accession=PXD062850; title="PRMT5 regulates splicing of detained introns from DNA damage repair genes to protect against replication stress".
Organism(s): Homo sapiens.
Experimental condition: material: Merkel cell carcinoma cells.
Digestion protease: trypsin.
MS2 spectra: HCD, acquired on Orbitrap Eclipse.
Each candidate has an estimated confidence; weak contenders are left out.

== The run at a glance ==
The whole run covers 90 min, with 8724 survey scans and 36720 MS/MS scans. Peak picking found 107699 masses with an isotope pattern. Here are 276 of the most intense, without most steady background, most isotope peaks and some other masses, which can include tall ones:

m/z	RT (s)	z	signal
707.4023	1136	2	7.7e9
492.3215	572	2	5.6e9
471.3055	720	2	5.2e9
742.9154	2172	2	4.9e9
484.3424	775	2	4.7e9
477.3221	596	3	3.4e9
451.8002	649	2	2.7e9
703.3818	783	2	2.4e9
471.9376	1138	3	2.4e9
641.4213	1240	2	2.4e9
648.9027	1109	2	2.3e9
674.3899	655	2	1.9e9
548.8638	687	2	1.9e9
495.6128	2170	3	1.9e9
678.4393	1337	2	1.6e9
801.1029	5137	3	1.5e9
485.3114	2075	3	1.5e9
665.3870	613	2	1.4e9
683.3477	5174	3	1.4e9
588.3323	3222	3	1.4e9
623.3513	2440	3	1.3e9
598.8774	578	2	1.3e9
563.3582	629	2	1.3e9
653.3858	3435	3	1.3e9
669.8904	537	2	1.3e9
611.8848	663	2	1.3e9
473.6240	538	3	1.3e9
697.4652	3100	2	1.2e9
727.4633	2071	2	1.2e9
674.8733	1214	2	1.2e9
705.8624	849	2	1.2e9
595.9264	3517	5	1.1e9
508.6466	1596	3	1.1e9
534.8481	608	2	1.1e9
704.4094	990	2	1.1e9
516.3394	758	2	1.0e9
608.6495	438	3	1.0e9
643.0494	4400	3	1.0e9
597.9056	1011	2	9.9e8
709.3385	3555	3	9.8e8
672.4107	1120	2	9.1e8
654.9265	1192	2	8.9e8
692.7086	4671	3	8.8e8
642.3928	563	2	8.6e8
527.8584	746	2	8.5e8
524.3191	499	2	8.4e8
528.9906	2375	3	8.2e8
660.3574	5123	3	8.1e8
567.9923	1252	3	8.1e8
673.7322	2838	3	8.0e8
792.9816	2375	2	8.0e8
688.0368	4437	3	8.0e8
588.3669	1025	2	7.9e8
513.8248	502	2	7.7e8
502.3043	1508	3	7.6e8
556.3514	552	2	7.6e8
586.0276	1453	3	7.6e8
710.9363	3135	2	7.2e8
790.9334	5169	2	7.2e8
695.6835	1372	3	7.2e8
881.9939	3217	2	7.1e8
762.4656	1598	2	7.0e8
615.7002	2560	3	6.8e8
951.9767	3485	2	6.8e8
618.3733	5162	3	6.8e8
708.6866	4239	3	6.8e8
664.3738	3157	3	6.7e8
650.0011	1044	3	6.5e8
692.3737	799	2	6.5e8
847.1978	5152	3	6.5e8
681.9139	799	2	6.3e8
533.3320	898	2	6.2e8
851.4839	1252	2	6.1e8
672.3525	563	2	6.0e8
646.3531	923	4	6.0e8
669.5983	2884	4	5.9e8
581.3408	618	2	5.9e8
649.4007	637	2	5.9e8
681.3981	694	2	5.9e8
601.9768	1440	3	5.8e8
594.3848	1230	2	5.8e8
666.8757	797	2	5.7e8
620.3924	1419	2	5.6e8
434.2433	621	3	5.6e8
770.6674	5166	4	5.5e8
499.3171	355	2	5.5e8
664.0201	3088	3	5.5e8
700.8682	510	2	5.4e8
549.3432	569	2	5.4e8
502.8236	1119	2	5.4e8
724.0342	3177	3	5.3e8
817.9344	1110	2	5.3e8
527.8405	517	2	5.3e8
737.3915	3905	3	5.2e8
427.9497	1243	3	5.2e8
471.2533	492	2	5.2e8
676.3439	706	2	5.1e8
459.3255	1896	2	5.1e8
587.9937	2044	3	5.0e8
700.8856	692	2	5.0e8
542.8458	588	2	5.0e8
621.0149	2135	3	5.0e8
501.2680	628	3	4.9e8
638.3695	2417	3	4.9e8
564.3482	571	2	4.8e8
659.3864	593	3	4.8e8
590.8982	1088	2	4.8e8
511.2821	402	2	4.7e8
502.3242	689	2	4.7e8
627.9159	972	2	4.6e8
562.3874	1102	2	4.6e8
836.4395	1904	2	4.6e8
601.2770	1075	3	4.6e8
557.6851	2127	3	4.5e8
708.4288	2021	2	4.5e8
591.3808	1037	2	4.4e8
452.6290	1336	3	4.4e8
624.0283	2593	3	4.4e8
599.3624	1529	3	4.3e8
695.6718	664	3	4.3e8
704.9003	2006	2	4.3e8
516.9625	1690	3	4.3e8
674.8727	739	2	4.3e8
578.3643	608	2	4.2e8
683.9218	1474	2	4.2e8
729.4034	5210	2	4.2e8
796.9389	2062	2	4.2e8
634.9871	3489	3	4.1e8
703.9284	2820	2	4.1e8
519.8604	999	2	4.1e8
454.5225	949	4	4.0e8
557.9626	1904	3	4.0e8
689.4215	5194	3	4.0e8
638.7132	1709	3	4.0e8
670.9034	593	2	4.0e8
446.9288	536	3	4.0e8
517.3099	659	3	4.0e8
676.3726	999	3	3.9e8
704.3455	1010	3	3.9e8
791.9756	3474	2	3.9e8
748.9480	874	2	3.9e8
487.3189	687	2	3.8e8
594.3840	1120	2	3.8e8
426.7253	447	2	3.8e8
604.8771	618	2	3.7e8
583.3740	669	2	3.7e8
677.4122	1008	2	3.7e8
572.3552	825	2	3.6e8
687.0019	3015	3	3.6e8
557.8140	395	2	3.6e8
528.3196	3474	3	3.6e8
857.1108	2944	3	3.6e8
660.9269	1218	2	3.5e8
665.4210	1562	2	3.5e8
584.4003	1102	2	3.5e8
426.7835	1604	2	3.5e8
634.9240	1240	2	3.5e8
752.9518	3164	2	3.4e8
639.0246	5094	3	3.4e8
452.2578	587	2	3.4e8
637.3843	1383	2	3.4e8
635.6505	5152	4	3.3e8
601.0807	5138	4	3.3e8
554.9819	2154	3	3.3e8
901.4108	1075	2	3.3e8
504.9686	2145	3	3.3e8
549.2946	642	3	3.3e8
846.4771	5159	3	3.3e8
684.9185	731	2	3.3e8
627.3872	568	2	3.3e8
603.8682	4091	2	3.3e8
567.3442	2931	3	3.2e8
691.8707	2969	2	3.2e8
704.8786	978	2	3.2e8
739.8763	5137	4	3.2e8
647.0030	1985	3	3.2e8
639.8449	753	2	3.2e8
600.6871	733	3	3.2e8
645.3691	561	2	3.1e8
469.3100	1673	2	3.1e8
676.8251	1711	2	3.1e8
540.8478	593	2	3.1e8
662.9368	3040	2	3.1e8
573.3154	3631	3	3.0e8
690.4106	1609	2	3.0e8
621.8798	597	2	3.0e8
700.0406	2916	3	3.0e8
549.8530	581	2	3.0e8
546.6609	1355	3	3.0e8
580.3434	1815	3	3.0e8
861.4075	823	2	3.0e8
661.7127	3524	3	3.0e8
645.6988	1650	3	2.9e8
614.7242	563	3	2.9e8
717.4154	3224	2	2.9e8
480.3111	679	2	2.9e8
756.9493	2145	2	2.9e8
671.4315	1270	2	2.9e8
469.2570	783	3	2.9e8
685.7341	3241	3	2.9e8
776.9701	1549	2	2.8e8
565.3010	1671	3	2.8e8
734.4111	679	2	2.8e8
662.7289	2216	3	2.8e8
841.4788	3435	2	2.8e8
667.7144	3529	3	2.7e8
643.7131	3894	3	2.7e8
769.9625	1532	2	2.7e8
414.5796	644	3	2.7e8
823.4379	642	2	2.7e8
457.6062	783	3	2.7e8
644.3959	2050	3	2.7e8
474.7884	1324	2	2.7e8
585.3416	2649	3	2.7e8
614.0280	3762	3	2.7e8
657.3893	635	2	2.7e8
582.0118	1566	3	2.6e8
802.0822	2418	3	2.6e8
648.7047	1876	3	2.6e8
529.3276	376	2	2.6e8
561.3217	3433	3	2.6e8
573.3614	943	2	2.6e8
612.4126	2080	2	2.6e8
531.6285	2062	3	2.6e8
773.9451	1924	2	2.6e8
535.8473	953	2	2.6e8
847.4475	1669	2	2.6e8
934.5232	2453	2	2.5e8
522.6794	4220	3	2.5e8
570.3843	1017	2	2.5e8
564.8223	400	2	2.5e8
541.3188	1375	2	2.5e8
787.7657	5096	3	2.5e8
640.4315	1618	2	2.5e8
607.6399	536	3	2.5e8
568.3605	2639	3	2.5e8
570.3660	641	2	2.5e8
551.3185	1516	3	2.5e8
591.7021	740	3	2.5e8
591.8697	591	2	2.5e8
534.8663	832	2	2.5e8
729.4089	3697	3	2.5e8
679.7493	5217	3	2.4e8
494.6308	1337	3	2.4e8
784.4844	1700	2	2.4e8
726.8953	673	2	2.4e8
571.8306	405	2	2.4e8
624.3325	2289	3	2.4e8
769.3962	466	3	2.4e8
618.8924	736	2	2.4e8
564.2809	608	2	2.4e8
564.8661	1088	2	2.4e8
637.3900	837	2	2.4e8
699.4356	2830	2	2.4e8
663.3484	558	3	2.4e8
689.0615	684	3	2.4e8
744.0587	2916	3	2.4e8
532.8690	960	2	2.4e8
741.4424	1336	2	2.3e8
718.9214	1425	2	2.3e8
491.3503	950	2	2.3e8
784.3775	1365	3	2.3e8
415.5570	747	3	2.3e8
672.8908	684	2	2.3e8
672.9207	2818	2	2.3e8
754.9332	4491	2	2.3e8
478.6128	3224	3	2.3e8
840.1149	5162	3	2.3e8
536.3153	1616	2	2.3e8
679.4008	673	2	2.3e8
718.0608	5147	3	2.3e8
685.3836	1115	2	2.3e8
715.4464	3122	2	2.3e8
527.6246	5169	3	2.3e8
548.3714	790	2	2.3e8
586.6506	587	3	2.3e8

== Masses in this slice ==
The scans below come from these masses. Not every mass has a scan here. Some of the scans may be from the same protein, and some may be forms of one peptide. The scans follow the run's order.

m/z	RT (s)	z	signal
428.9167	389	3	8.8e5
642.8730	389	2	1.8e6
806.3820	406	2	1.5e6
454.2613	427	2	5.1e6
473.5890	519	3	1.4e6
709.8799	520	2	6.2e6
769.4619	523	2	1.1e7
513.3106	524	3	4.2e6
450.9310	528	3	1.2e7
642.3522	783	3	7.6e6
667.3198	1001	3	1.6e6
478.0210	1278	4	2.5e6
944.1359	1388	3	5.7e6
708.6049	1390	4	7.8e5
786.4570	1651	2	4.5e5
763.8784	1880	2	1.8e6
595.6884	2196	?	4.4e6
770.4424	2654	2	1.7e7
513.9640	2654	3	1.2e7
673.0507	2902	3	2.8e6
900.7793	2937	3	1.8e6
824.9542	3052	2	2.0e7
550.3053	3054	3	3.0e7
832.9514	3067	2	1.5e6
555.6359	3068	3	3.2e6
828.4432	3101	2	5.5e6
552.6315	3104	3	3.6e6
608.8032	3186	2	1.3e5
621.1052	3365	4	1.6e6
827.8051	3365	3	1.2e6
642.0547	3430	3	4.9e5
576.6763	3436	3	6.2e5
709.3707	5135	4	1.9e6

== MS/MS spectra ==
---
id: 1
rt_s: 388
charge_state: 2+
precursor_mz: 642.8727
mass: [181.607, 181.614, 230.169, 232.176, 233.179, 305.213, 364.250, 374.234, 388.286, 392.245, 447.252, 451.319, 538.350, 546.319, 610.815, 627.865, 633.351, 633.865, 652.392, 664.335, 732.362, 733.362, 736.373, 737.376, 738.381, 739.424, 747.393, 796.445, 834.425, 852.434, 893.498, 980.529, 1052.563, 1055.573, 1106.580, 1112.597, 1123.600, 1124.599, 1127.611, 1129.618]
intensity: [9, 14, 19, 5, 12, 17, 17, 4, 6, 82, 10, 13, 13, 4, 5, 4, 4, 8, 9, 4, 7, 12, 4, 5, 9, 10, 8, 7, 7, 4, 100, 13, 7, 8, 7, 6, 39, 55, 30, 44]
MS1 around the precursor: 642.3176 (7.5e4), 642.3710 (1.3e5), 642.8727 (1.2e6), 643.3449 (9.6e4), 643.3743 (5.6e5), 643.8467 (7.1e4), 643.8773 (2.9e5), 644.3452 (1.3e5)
Suggested sequence: (+304.21)-SPGSNSK(+304.21) (confidence 99%)
Source protein: General transcription factor II-I (GTF2I, P78347)
Annotated peaks:
cleaved tag	305.21
a1	364.25
b1	392.25
y6^2	447.25
y1	451.32
y2	538.35
b3	546.32
b4	633.35
precursor-H2O^2	633.87
y3	652.39
y4	739.42
b5	747.39
y5	796.45
b6	834.43
y6	893.50

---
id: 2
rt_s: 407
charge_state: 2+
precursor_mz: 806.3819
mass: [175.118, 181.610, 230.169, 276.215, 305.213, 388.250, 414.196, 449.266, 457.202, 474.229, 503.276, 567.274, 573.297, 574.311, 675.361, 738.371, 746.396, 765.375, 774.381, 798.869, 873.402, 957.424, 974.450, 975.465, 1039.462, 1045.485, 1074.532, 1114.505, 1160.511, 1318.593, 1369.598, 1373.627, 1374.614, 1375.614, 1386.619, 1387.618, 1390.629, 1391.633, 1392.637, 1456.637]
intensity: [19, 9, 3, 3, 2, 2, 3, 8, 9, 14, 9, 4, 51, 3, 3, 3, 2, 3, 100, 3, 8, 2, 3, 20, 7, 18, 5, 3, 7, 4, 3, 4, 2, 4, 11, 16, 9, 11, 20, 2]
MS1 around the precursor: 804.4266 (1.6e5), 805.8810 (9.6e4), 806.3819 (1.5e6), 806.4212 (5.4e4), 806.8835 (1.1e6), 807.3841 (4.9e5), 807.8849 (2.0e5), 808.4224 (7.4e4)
Suggested sequence: (+304.21)-M(+15.99)DATANDVPSDR (confidence 99%)
Source protein: Protein disulfide-isomerase A4 (PDIA4, P13667)
Annotated peaks:
y1	175.12
cleaved tag	305.21
y4-NH3	457.20
y4	474.23
b2-CH4SO	503.28
b2	567.27
y5	573.30
b3-CH4SO	574.31
b4-CH4SO	675.36
b5-CH4SO	746.40
precursor-CH4SO^2	774.38
y8	873.40
y9-NH3	957.42
y9	974.45
b7-CH4SO	975.47
b7	1039.46
y10	1045.49
b8-CH4SO	1074.53
y11	1160.51

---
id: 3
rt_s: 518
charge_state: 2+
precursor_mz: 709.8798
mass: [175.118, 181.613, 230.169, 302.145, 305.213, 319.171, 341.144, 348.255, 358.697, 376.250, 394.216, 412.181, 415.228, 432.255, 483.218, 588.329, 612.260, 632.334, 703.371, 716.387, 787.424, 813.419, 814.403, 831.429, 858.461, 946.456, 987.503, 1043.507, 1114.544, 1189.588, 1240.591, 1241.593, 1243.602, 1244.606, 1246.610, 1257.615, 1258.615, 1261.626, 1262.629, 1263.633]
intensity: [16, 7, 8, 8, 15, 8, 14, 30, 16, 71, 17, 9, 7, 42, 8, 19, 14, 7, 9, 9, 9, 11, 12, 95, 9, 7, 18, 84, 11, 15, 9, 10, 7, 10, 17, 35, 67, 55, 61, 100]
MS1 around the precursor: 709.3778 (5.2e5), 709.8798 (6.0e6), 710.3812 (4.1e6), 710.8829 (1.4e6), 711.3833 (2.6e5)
Suggested sequence: (+304.21)-APDQAAEIGSR (confidence 99%)
Source protein: Mitochondrial import inner membrane translocase subunit TIM50 (TIMM50, Q3ZCQ8)
Annotated peaks:
y1	175.12
y3-NH3	302.15
cleaved tag	305.21
y3	319.17
internal PDQ	341.14
a1	348.26
b1	376.25
internal PDQA	412.18
y4-NH3	415.23
y4	432.26
internal PDQAA	483.22
b3	588.33
internal PDQAAE	612.26
y6	632.33
y7	703.37
b4	716.39
b5	787.42
y8-H2O	813.42
y8-NH3	814.40
y8	831.43
b6	858.46
y9	946.46
b7	987.50
y10	1043.51

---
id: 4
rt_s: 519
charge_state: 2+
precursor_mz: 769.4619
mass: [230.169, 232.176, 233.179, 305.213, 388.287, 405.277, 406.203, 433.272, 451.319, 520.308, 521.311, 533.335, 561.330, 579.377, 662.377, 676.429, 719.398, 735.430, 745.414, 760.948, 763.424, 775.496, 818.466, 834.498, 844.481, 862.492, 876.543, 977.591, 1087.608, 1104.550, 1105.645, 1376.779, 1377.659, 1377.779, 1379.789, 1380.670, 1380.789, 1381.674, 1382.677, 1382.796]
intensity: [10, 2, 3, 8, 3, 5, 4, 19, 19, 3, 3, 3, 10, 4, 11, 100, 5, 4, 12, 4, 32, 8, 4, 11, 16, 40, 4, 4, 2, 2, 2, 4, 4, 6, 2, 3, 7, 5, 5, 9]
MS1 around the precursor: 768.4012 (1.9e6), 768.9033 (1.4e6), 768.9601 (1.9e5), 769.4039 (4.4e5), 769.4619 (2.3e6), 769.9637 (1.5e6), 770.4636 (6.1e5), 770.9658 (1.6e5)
Suggested sequence: (+304.21)-QQTTVPQK(+304.21) (confidence 90%)
Annotated peaks:
cleaved tag	305.21
a1	405.28
b1	433.27
y1	451.32
a2	533.34
b2	561.33
y2	579.38
b3	662.38
y3	676.43
a4	735.43
b4-H2O	745.41
precursor-NH3^2	760.95
b4	763.42
y4	775.50
a5	834.50
b5-H2O	844.48
b5	862.49
y5	876.54
y6	977.59
b7	1087.61
y7	1105.65

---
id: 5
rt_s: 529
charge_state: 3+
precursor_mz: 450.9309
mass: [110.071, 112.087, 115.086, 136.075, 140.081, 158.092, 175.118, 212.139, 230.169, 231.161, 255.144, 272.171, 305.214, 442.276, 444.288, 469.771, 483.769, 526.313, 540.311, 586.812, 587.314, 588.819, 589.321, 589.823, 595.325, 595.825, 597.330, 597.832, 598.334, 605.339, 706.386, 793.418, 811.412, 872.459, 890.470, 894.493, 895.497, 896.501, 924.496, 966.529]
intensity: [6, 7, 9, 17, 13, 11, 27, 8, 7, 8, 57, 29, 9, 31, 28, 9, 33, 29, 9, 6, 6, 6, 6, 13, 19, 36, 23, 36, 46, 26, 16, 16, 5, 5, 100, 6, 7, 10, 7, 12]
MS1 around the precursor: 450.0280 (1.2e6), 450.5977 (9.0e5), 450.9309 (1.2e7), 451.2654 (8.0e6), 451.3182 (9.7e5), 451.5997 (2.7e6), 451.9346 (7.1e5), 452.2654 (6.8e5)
Suggested sequence: (+304.21)-RPSTYGIPR (confidence 99%)
Source protein: General transcription factor II-I (GTF2I, P78347)
Annotated peaks:
immonium R-NH3	112.09
immonium Y	136.08
y1-NH3	158.09
y1	175.12
b1^2	231.16
y2-NH3	255.14
y2	272.17
cleaved tag	305.21
y4	442.28
b6^2	483.77
b7^2	540.31
y5	605.34
y6	706.39
y7	793.42
y8-H2O	872.46
y8	890.47
b6	966.53

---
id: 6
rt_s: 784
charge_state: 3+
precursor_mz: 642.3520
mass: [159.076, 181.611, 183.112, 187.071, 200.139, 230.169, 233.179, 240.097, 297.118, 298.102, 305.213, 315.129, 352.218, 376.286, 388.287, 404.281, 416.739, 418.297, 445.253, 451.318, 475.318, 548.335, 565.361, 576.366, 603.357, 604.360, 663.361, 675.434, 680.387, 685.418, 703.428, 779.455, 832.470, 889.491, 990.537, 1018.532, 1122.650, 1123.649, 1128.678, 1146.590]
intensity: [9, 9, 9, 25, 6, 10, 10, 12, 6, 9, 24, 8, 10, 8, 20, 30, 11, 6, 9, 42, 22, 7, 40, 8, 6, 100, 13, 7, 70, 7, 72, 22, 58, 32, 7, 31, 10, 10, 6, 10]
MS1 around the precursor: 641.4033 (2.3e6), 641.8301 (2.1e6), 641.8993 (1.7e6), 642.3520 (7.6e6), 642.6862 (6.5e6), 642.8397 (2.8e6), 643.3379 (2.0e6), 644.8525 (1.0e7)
Suggested sequence: (+304.21)-VAEVEGEQVDNK(+304.21) (confidence 99%)
Source protein: Mitochondrial proton/calcium exchanger protein (LETM1, O95202)
Annotated peaks:
internal EG-CO	159.08
internal EG	187.07
internal GEQ-H2O	297.12
cleaved tag	305.21
internal GEQ	315.13
a1	376.29
b1	404.28
y5-H2O^2	445.25
y1	451.32
b2	475.32
y2-NH3	548.34
y2	565.36
a3	576.37
b3	604.36
y3-NH3	663.36
a4	675.43
y3	680.39
b4-H2O	685.42
b4	703.43
y4	779.46
b5	832.47
b6	889.49
a7	990.54
b7	1018.53
b8	1146.59

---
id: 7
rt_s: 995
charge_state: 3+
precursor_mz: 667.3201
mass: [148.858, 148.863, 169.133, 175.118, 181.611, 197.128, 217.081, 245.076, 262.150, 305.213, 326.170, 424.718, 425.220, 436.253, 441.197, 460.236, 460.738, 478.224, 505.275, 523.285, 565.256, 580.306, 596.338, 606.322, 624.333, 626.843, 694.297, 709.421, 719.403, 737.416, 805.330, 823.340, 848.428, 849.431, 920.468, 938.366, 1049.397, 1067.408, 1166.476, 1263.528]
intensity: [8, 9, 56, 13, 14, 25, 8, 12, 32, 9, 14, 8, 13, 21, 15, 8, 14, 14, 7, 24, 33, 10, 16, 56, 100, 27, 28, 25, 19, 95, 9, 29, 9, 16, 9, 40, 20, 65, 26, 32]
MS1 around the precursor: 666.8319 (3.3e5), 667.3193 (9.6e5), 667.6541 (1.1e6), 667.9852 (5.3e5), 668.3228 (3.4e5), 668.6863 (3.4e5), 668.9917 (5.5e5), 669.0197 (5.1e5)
Suggested sequence: (+304.21)-MSTLPVEDEESSESR (confidence 99%)
Source protein: General transcription factor II-I (GTF2I, P78347)
Annotated peaks:
internal PV-CO	169.13
y1	175.12
internal PV	197.13
internal ES	217.08
internal ED	245.08
y2	262.15
cleaved tag	305.21
internal PVE	326.17
b1	436.25
internal PVED	441.20
y4	478.22
b2-H2O	505.28
b2	523.29
y5	565.26
a3	596.34
b3-H2O	606.32
b3	624.33
y6	694.30
a4	709.42
b4-H2O	719.40
b4	737.42
y7-H2O	805.33
y7	823.34
y8	938.37
y9-H2O	1049.40
y9	1067.41
y10	1166.48
y11	1263.53

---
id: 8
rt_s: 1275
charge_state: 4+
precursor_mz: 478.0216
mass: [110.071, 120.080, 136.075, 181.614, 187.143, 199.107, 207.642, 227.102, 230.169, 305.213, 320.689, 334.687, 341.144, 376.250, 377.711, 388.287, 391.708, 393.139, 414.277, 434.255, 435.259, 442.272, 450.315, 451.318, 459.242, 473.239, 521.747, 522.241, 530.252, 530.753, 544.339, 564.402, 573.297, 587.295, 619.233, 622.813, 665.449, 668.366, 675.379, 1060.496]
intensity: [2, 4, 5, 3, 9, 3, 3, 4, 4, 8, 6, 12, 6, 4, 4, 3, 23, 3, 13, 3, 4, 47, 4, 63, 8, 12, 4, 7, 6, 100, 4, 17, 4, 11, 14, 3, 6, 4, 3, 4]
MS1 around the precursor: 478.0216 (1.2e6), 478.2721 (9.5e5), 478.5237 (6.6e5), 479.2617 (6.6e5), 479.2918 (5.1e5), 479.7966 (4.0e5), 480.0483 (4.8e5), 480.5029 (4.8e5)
Suggested sequence: (+304.21)-HPENYDLATLK(+304.21) (confidence 99%)
Source protein: General transcription factor II-I (GTF2I, P78347) (or a close relative)
Annotated peaks:
immonium H	110.07
immonium Y	136.08
internal PE-CO	199.11
internal PE	227.10
cleaved tag	305.21
b3^2	334.69
internal PEN	341.14
b4^2	391.71
internal NYD	393.14
a1	414.28
b1	442.27
y1	451.32
b5^2	473.24
b6-H2O^2	521.75
b6-NH3^2	522.24
b6^2	530.75
y2	564.40
b7^2	587.30
internal PENYD	619.23
b8^2	622.81
y3	665.45
b3	668.37
b6	1060.50

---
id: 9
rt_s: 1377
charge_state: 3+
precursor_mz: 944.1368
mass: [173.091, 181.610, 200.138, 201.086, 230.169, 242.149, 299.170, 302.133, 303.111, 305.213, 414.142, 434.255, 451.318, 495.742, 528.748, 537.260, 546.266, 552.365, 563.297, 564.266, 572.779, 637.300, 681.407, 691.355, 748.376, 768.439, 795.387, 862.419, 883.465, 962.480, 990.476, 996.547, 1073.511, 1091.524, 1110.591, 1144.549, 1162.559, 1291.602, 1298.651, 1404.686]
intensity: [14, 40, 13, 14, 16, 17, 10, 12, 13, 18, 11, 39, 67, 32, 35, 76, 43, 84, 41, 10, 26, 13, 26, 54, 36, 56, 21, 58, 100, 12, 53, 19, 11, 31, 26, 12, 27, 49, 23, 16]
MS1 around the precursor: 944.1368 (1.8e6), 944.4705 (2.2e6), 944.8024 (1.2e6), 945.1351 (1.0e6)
Suggested sequence: (+304.21)-EEQGNQTAELQGMNIDSETK(+304.21) (confidence 99%)
Source protein: Pannexin-1 (PANX1, Q96RD7)
Annotated peaks:
internal TA	173.09
internal AE	201.09
internal LQ	242.15
internal LQG	299.17
internal TAE	302.13
internal GMN	303.11
cleaved tag	305.21
b1	434.26
y1	451.32
y2	552.37
b2	563.30
y3	681.41
b3	691.36
b4	748.38
y4	768.44
b5	862.42
y5	883.47
a6	962.48
b6	990.48
y6	996.55
b7-H2O	1073.51
b7	1091.52
y7	1110.59
b8-H2O	1144.55
b8	1162.56
b9	1291.60
y9	1298.65
b10	1404.69

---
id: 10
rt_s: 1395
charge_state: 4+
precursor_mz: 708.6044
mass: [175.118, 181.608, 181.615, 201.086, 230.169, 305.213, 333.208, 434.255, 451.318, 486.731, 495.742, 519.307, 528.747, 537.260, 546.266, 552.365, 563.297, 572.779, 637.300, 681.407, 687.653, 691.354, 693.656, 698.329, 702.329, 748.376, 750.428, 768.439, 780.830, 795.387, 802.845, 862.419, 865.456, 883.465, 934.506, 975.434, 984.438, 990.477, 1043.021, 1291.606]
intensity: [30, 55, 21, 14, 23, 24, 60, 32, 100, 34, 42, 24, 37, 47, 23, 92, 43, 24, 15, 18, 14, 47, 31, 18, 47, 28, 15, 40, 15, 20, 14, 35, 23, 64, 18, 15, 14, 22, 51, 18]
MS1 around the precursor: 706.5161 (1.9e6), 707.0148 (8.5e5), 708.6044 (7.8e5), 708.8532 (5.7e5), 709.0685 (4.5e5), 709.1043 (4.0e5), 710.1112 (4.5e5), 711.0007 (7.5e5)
Suggested sequence: (+304.21)-EEQGNQTAELQGMNIDSETK(+304.21) as its M+1 isotope (confidence 98%)
Source protein: Pannexin-1 (PANX1, Q96RD7)
Annotated peaks:
internal AE	201.09
cleaved tag	305.21
b1	434.26
y1	451.32
y2	552.37
b2	563.30
y3	681.41
b3	691.35
b4	748.38
y4-H2O	750.43
y4	768.44
b5	862.42
y5-H2O	865.46
y5	883.47
b6	990.48
b9	1291.61

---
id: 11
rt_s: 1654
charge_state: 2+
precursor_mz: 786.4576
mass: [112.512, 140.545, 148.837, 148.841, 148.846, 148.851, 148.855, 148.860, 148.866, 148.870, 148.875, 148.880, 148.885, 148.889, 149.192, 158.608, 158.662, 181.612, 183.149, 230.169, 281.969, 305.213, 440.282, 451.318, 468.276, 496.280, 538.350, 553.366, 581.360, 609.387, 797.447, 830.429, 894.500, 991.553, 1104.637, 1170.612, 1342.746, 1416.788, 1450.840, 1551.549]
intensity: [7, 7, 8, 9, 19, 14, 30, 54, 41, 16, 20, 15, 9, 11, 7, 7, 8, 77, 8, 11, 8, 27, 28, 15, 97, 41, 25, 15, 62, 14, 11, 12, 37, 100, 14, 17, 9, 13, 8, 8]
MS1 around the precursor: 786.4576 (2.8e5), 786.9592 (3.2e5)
Suggested sequence: (+304.21)-YLPPGMASK(+304.21) (confidence 99%)
Source protein: General transcription factor II-I (GTF2I, P78347)
Annotated peaks:
cleaved tag	305.21
a1	440.28
y1	451.32
b1	468.28
y7^2	496.28
y2	538.35
a2	553.37
b2	581.36
y3	609.39
y5	797.45
y6	894.50
y7	991.55
y8	1104.64

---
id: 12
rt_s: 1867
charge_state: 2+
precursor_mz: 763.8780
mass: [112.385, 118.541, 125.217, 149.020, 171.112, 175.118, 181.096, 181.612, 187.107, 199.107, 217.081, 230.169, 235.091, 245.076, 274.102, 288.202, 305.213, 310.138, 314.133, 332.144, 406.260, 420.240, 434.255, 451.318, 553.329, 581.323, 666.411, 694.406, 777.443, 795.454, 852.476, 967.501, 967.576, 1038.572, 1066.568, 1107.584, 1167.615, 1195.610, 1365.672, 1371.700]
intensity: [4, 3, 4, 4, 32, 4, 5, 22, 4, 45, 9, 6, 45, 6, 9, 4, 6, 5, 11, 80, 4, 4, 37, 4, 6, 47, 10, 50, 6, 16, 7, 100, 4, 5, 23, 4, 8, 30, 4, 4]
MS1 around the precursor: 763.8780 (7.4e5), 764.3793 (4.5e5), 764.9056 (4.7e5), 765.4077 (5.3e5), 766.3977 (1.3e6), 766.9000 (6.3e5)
Suggested sequence: (+304.21)-EFITGDVEPTD (confidence 99%)
Source protein: Nucleosome assembly protein 1-like 4 (NAP1L4, Q99733)
Annotated peaks:
internal PT-CO	171.11
internal PT-H2O	181.10
internal PT	199.11
y2-H2O	217.08
y2	235.09
internal TGD	274.10
cleaved tag	305.21
y3-H2O	314.13
y3	332.14
a1	406.26
b1	434.26
a2	553.33
b2	581.32
a3	666.41
b3	694.41
b4-H2O	777.44
b4	795.45
b5	852.48
b6	967.50
a7	1038.57
b7	1066.57
a8	1167.62
b8	1195.61

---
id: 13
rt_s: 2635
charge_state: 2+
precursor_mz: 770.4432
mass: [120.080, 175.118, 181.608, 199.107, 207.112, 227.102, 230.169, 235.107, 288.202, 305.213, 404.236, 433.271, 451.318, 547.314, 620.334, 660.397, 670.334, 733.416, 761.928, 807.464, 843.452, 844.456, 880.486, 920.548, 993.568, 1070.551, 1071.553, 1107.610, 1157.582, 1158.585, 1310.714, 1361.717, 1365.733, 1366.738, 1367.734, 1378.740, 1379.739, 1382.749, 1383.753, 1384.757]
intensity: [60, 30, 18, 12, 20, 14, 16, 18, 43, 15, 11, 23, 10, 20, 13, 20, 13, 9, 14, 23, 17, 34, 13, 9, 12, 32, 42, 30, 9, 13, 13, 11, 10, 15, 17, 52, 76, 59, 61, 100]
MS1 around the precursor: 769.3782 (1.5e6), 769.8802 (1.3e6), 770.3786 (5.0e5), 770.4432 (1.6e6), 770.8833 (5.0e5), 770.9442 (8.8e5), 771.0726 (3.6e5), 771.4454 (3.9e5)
Suggested sequence: (+304.21)-QNLFLGSLTSR (confidence 99%)
Source protein: Mitochondrial import inner membrane translocase subunit TIM50 (TIMM50, Q3ZCQ8)
Annotated peaks:
immonium F	120.08
y1	175.12
cleaved tag	305.21
b1	433.27
b2	547.31
y6	620.33
b3	660.40
y7	733.42
precursor-NH3^2	761.93
b4	807.46
y8	880.49
b5	920.55
y9	993.57
y10	1107.61

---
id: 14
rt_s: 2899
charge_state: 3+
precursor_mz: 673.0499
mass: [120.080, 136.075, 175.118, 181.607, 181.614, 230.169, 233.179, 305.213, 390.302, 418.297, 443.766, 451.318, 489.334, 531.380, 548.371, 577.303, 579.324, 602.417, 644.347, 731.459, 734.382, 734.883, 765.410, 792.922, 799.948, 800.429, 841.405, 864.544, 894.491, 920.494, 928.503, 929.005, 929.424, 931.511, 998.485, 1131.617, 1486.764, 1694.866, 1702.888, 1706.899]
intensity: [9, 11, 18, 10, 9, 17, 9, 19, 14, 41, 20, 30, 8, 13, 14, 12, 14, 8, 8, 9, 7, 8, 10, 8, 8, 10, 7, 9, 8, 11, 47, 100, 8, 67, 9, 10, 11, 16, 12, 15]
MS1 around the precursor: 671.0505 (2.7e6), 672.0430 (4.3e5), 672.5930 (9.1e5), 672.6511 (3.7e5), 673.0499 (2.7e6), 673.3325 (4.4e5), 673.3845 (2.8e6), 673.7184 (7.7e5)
Suggested sequence: (+304.21)-LIAEEGVDSLNVK(+304.21) plus a sodium ion in place of a proton (+21.982 Da), site not determined (confidence 90%)
Source protein: Mitochondrial proton/calcium exchanger protein (LETM1, O95202)
Annotated peaks:
cleaved tag	305.21
a1	390.30
b1	418.30
y1	451.32
b2	531.38
y8^2	579.32
b3	602.42
b4	731.46
y11-H2O^2	734.88
y12^2	800.43
y5	864.54
y11	1486.76

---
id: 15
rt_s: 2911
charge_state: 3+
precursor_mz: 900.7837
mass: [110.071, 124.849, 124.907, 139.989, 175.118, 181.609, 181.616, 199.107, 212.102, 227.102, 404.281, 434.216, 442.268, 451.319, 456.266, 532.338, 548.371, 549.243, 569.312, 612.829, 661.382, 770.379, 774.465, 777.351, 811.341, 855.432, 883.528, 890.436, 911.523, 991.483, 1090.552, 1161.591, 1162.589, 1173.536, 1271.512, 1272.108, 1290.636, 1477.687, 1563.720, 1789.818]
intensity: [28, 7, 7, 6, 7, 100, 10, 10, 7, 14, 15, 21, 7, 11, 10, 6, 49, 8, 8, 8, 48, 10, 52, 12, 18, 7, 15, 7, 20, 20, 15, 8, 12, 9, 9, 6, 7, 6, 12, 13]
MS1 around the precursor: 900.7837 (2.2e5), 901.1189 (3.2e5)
Suggested sequence: (+304.21)-VQELHPESGEEAVTLVEDMQR (confidence 99%)
Source protein: Zinc finger protein 263 (ZNF263, O14978)
Annotated peaks:
immonium H	110.07
y1	175.12
internal PE-CO	199.11
internal PE	227.10
b1	404.28
y3	434.22
b5^2	456.27
b2	532.34
y4	549.24
b7^2	569.31
b8^2	612.83
b3	661.38
b11^2	770.38
b4	774.47
y6	777.35
b13^2	855.43
a5	883.53
y7	890.44
b5	911.52
y8	991.48
y9	1090.55
y10	1161.59
y10 isotope	1162.59
y11	1290.64
y14	1563.72
y16	1789.82

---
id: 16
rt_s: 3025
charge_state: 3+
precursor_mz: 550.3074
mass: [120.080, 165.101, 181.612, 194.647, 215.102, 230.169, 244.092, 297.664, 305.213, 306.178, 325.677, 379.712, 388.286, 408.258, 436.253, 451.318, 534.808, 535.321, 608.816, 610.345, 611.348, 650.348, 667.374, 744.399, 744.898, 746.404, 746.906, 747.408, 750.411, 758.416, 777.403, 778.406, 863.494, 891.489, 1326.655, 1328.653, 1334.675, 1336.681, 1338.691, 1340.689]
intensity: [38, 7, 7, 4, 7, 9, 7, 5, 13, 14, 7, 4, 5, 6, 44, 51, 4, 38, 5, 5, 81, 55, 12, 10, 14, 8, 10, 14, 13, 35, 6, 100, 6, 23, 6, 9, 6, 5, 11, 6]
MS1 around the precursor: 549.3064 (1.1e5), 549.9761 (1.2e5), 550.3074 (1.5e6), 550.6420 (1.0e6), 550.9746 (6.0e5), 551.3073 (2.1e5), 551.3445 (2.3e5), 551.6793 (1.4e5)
Suggested sequence: (+304.21)-MVDQLFC(+57.02)K(+304.21) (confidence 99%)
Source protein: General transcription factor II-I (GTF2I, P78347)
Annotated peaks:
immonium F	120.08
internal VD	215.10
internal DQ	244.09
y2-NH3^2	297.66
cleaved tag	305.21
y2^2	306.18
y3^2	379.71
a1	408.26
b1	436.25
y1	451.32
b2	535.32
y2	611.35
b3	650.35
a4	750.41
y3	758.42
b4	778.41
a5	863.49
b5	891.49

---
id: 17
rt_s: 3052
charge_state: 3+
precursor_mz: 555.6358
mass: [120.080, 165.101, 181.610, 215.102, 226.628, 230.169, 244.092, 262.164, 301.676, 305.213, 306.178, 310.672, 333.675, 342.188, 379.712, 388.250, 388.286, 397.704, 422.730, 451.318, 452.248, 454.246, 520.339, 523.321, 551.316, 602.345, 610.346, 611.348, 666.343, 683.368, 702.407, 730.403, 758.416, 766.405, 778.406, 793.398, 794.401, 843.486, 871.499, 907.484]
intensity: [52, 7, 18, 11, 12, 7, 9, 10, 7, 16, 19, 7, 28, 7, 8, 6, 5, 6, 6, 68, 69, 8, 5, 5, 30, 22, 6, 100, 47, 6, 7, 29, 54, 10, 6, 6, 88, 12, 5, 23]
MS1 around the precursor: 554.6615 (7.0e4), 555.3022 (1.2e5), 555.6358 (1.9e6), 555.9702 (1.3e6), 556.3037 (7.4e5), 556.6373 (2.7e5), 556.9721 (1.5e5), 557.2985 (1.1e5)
Against scan 16, this peptide measures about 15.99 Da heavier. Shared peaks include scan 16's y1, y2, y2^2, y3 and y3^2. Shifted by that mass: scan 16's b1 to 452.25, b2 to 551.32, b3 to 666.34, b4 to 794.40, b5 to 907.48.
Suggested sequence: (+304.21)-M(+15.99)VDQLFC(+57.02)K(+304.21) (confidence 99%)
Source protein: General transcription factor II-I (GTF2I, P78347)
Annotated peaks:
immonium F	120.08
internal VD	215.10
internal DQ	244.09
cleaved tag	305.21
y2^2	306.18
y3^2	379.71
y1	451.32
b1	452.25
a2	523.32
b2	551.32
b3-CH4SO	602.35
y2	611.35
b3	666.34
b4-CH4SO	730.40
y3	758.42
a4	766.41
b4	794.40
b5-CH4SO	843.49
y4	871.50
b5	907.48

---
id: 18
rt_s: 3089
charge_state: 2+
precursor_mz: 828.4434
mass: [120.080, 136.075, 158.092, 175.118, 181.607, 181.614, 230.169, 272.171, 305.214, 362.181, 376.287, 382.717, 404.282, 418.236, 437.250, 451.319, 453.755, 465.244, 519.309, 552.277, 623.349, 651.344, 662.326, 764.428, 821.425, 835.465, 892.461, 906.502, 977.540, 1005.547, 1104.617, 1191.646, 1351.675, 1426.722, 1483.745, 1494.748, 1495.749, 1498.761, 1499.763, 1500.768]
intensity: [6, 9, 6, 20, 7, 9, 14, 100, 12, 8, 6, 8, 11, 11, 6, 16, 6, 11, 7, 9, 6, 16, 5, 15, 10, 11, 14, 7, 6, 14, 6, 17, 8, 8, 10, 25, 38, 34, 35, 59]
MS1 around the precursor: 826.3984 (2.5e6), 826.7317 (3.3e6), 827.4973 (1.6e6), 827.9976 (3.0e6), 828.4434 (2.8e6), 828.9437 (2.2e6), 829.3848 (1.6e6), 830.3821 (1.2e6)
Suggested sequence: (+304.21)-C(+57.02)SVLAAANSVFGR (confidence 99%)
Source protein: DNA replication licensing factor MCM5 (MCM5, P33992)
Annotated peaks:
immonium F	120.08
y1-NH3	158.09
y1	175.12
cleaved tag	305.21
y3-NH3	362.18
a1	437.25
b1	465.24
b2	552.28
a3	623.35
b3	651.34
y6-NH3	662.33
b4	764.43
y8	821.43
b5	835.47
y9	892.46
b6	906.50
b7	977.54
y10	1005.55
y11	1104.62
y12	1191.65

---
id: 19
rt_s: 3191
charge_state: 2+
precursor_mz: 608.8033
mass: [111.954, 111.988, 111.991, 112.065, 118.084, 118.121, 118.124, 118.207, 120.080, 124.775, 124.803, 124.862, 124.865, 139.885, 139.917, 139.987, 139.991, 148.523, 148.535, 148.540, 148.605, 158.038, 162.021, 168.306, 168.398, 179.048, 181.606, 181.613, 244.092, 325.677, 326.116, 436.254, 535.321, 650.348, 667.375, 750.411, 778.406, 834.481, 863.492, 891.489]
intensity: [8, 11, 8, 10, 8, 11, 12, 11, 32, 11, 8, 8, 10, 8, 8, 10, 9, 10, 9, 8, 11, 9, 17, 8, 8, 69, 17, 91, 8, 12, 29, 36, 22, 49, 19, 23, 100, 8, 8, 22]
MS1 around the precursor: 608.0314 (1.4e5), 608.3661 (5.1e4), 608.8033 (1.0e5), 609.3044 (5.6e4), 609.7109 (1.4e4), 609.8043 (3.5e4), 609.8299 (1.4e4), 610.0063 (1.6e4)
Against scan 16, the neutral mass is about 432.31 Da lighter. Shared peaks include scan 16's b1, b2, b3, b4 and b5. Shifted by that mass: that scan's y3 to 326.12 (y2 here).
Suggested sequence: (+304.21)-MVDQLFC(+57.02) (confidence 99%)
Source protein: General transcription factor II-I (GTF2I, P78347)
Annotated peaks:
immonium F	120.08
y1	179.05
internal DQ	244.09
y2	326.12
b1	436.25
b2	535.32
b3	650.35
a4	750.41
b4	778.41
a5	863.49
b5	891.49

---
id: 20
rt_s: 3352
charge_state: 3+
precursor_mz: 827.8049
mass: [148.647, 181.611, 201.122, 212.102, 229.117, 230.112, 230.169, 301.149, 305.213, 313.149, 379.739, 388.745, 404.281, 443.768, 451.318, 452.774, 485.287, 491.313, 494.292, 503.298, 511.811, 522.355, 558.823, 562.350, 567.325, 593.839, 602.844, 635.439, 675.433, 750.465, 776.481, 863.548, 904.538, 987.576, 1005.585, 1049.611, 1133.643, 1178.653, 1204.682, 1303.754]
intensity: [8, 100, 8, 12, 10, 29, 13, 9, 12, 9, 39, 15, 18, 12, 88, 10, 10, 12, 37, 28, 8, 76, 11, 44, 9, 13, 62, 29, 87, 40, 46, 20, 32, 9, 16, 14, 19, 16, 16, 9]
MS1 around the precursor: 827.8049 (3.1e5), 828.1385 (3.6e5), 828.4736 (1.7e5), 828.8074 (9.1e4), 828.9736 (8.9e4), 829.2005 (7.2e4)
Suggested sequence: (+304.21)-VSALTQTQAVEGEIDLAK(+304.21) (confidence 99%)
Source protein: DNA replication licensing factor MCM5 (MCM5, P33992)
Annotated peaks:
internal VE-CO	201.12
internal TQ-H2O	212.10
internal VE	229.12
internal TQ	230.11
internal TQA	301.15
cleaved tag	305.21
b1	404.28
y1	451.32
b2	491.31
y2	522.36
b3	562.35
y3	635.44
b4	675.43
y4	750.47
b5	776.48
y5	863.55
b6	904.54
b7-H2O	987.58
b7	1005.59
y7	1049.61
b8	1133.64
y8	1178.65
b9	1204.68
b10	1303.75

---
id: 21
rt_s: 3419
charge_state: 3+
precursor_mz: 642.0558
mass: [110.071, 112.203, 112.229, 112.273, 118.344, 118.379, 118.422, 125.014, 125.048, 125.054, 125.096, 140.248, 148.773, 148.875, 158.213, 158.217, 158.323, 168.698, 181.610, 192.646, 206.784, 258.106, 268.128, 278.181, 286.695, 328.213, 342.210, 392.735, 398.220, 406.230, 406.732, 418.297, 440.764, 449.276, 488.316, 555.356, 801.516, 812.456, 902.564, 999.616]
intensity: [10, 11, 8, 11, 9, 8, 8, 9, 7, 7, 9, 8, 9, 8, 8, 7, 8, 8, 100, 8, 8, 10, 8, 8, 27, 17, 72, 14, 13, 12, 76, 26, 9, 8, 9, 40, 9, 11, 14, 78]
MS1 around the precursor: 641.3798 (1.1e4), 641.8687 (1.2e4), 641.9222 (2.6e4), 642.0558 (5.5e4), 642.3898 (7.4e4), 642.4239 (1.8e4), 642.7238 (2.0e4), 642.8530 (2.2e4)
Suggested sequence: (+304.21)-LHQEIPTSLLILSR (confidence 99%)
Source protein: Mitochondrial proton/calcium exchanger protein (LETM1, O95202)
Annotated peaks:
immonium H	110.07
internal QE	258.11
b2^2	278.18
b3^2	342.21
b4-NH3^2	398.22
b4^2	406.73
b1	418.30
y4	488.32
b2	555.36
y7	801.52
b4	812.46
y8	902.56
y9	999.62

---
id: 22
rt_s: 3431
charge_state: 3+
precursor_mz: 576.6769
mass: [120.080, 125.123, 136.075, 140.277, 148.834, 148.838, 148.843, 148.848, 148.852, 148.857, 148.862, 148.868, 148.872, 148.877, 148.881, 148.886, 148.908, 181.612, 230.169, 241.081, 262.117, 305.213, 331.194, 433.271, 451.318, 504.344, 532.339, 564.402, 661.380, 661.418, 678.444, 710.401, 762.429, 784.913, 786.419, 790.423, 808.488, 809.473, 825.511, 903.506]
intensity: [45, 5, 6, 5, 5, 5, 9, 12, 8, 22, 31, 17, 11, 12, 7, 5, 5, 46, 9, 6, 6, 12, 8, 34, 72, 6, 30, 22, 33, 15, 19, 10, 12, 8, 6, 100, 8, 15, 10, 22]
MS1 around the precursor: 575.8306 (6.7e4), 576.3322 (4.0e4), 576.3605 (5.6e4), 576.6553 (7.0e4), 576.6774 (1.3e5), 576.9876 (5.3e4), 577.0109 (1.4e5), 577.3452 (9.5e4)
Suggested sequence: (+304.21)-QVEEIFNLK(+304.21) (confidence 99%)
Source protein: General transcription factor II-I (GTF2I, P78347)
Annotated peaks:
immonium F	120.08
internal FN	262.12
cleaved tag	305.21
b1	433.27
y1	451.32
a2	504.34
b2	532.34
y2	564.40
b3	661.38
y3-NH3	661.42
y3	678.44
a4	762.43
b4	790.42
y4-NH3	808.49
y4	825.51
b5	903.51

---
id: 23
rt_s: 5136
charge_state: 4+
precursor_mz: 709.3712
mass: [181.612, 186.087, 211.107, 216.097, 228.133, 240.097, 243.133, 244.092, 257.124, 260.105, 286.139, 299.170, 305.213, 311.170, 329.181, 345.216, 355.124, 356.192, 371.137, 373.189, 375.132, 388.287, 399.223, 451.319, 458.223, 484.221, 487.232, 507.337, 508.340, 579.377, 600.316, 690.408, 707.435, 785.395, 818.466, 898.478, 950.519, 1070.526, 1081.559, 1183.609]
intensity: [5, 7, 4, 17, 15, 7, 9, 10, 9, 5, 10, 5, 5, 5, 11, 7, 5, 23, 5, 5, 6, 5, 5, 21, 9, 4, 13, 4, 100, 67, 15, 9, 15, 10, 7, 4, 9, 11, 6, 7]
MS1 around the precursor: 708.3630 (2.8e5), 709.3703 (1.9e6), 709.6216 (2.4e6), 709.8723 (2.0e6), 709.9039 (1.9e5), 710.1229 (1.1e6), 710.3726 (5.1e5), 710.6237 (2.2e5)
Suggested sequence: VQQMIGQIDGLISQLEMDQQAGK(+304.21) (confidence 99%)
Source protein: Mitochondrial proton/calcium exchanger protein (LETM1, O95202)
Annotated peaks:
internal GQ	186.09
b2-NH3	211.11
internal SQ	216.10
b2	228.13
internal LE	243.13
internal DQ	244.09
internal QQ	257.12
internal QM	260.11
internal IDG	286.14
internal IGQ	299.17
cleaved tag	305.21
internal ISQ-H2O	311.17
internal ISQ	329.18
b3	356.19
internal QMI	373.19
internal MDQ	375.13
internal IDGL	399.22
y1	451.32
internal SQLE	458.22
b4	487.23
y2	508.34
y3	579.38
b5	600.32
y4-NH3	690.41
y4	707.44
b7	785.40
y5-NH3	818.47
b8	898.48
y6	950.52
b10	1070.53
y7	1081.56
b11	1183.61

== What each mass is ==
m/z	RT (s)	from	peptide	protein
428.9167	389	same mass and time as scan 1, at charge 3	(+304.21)-SPGSNSK(+304.21)	GTF2I
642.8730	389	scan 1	(+304.21)-SPGSNSK(+304.21)	GTF2I
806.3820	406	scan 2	(+304.21)-M(+15.99)DATANDVPSDR	PDIA4
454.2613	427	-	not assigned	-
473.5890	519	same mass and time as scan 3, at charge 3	(+304.21)-APDQAAEIGSR	TIMM50
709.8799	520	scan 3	(+304.21)-APDQAAEIGSR	TIMM50
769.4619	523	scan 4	(+304.21)-QQTTVPQK(+304.21)	-
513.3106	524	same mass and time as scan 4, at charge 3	(+304.21)-QQTTVPQK(+304.21)	-
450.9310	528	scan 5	(+304.21)-RPSTYGIPR	GTF2I
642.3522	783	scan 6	(+304.21)-VAEVEGEQVDNK(+304.21)	LETM1
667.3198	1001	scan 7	(+304.21)-MSTLPVEDEESSESR	GTF2I
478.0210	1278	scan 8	(+304.21)-HPENYDLATLK(+304.21)	GTF2I (or a close relative)
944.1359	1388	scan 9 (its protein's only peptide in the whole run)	(+304.21)-EEQGNQTAELQGMNIDSETK(+304.21)	PANX1 (rests on one peptide)
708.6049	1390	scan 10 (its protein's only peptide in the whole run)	(+304.21)-EEQGNQTAELQGMNIDSETK(+304.21) as its M+1 isotope	PANX1 (rests on one peptide)
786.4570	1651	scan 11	(+304.21)-YLPPGMASK(+304.21)	GTF2I
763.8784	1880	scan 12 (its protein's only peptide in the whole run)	(+304.21)-EFITGDVEPTD	NAP1L4 (rests on one peptide)
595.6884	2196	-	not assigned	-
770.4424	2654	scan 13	(+304.21)-QNLFLGSLTSR	TIMM50
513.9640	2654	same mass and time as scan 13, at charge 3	(+304.21)-QNLFLGSLTSR	TIMM50
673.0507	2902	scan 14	(+304.21)-LIAEEGVDSLNVK(+304.21) and a sodium ion in place of a proton (+21.982 Da), position not fixed by the fragments	LETM1
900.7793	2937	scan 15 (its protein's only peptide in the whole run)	(+304.21)-VQELHPESGEEAVTLVEDMQR	ZNF263 (rests on one peptide)
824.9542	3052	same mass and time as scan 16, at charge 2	(+304.21)-MVDQLFC(+57.02)K(+304.21)	GTF2I
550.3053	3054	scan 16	(+304.21)-MVDQLFC(+57.02)K(+304.21)	GTF2I
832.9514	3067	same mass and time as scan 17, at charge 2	(+304.21)-M(+15.99)VDQLFC(+57.02)K(+304.21)	GTF2I
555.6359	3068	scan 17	(+304.21)-M(+15.99)VDQLFC(+57.02)K(+304.21)	GTF2I
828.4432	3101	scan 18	(+304.21)-C(+57.02)SVLAAANSVFGR	MCM5
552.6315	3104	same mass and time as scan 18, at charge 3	(+304.21)-C(+57.02)SVLAAANSVFGR	MCM5
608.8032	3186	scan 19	(+304.21)-MVDQLFC(+57.02)	GTF2I
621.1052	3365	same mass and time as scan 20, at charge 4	(+304.21)-VSALTQTQAVEGEIDLAK(+304.21)	MCM5
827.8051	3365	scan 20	(+304.21)-VSALTQTQAVEGEIDLAK(+304.21)	MCM5
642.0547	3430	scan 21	(+304.21)-LHQEIPTSLLILSR	LETM1
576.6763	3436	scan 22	(+304.21)-QVEEIFNLK(+304.21)	GTF2I
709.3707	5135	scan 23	VQQMIGQIDGLISQLEMDQQAGK(+304.21)	LETM1

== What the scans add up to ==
- Scans 1, 5, 7, 8, 11, 16, 17, 19 and 22: 8 peptides of General transcription factor II-I (GTF2I, P78347). These scans cover residues 6-20, 161-171, 410-418, 469-476, 574-582, 652-660 and 674-680 of its 998 residues. 1 of the peptides could also come from a close relative.
- Scans 3 and 13: 2 peptides of Mitochondrial import inner membrane translocase subunit TIM50 (TIMM50, Q3ZCQ8). These scans cover residues 33-43 and 335-345 of its 353 residues.
- Scans 6, 14, 21 and 23: 4 peptides of Mitochondrial proton/calcium exchanger protein (LETM1, O95202). These scans cover residues 361-373, 406-419, 452-463 and 612-634 of its 739 residues.
- Scans 18 and 20: 2 peptides of DNA replication licensing factor MCM5 (MCM5, P33992). These scans cover residues 482-494 and 541-558 of its 734 residues.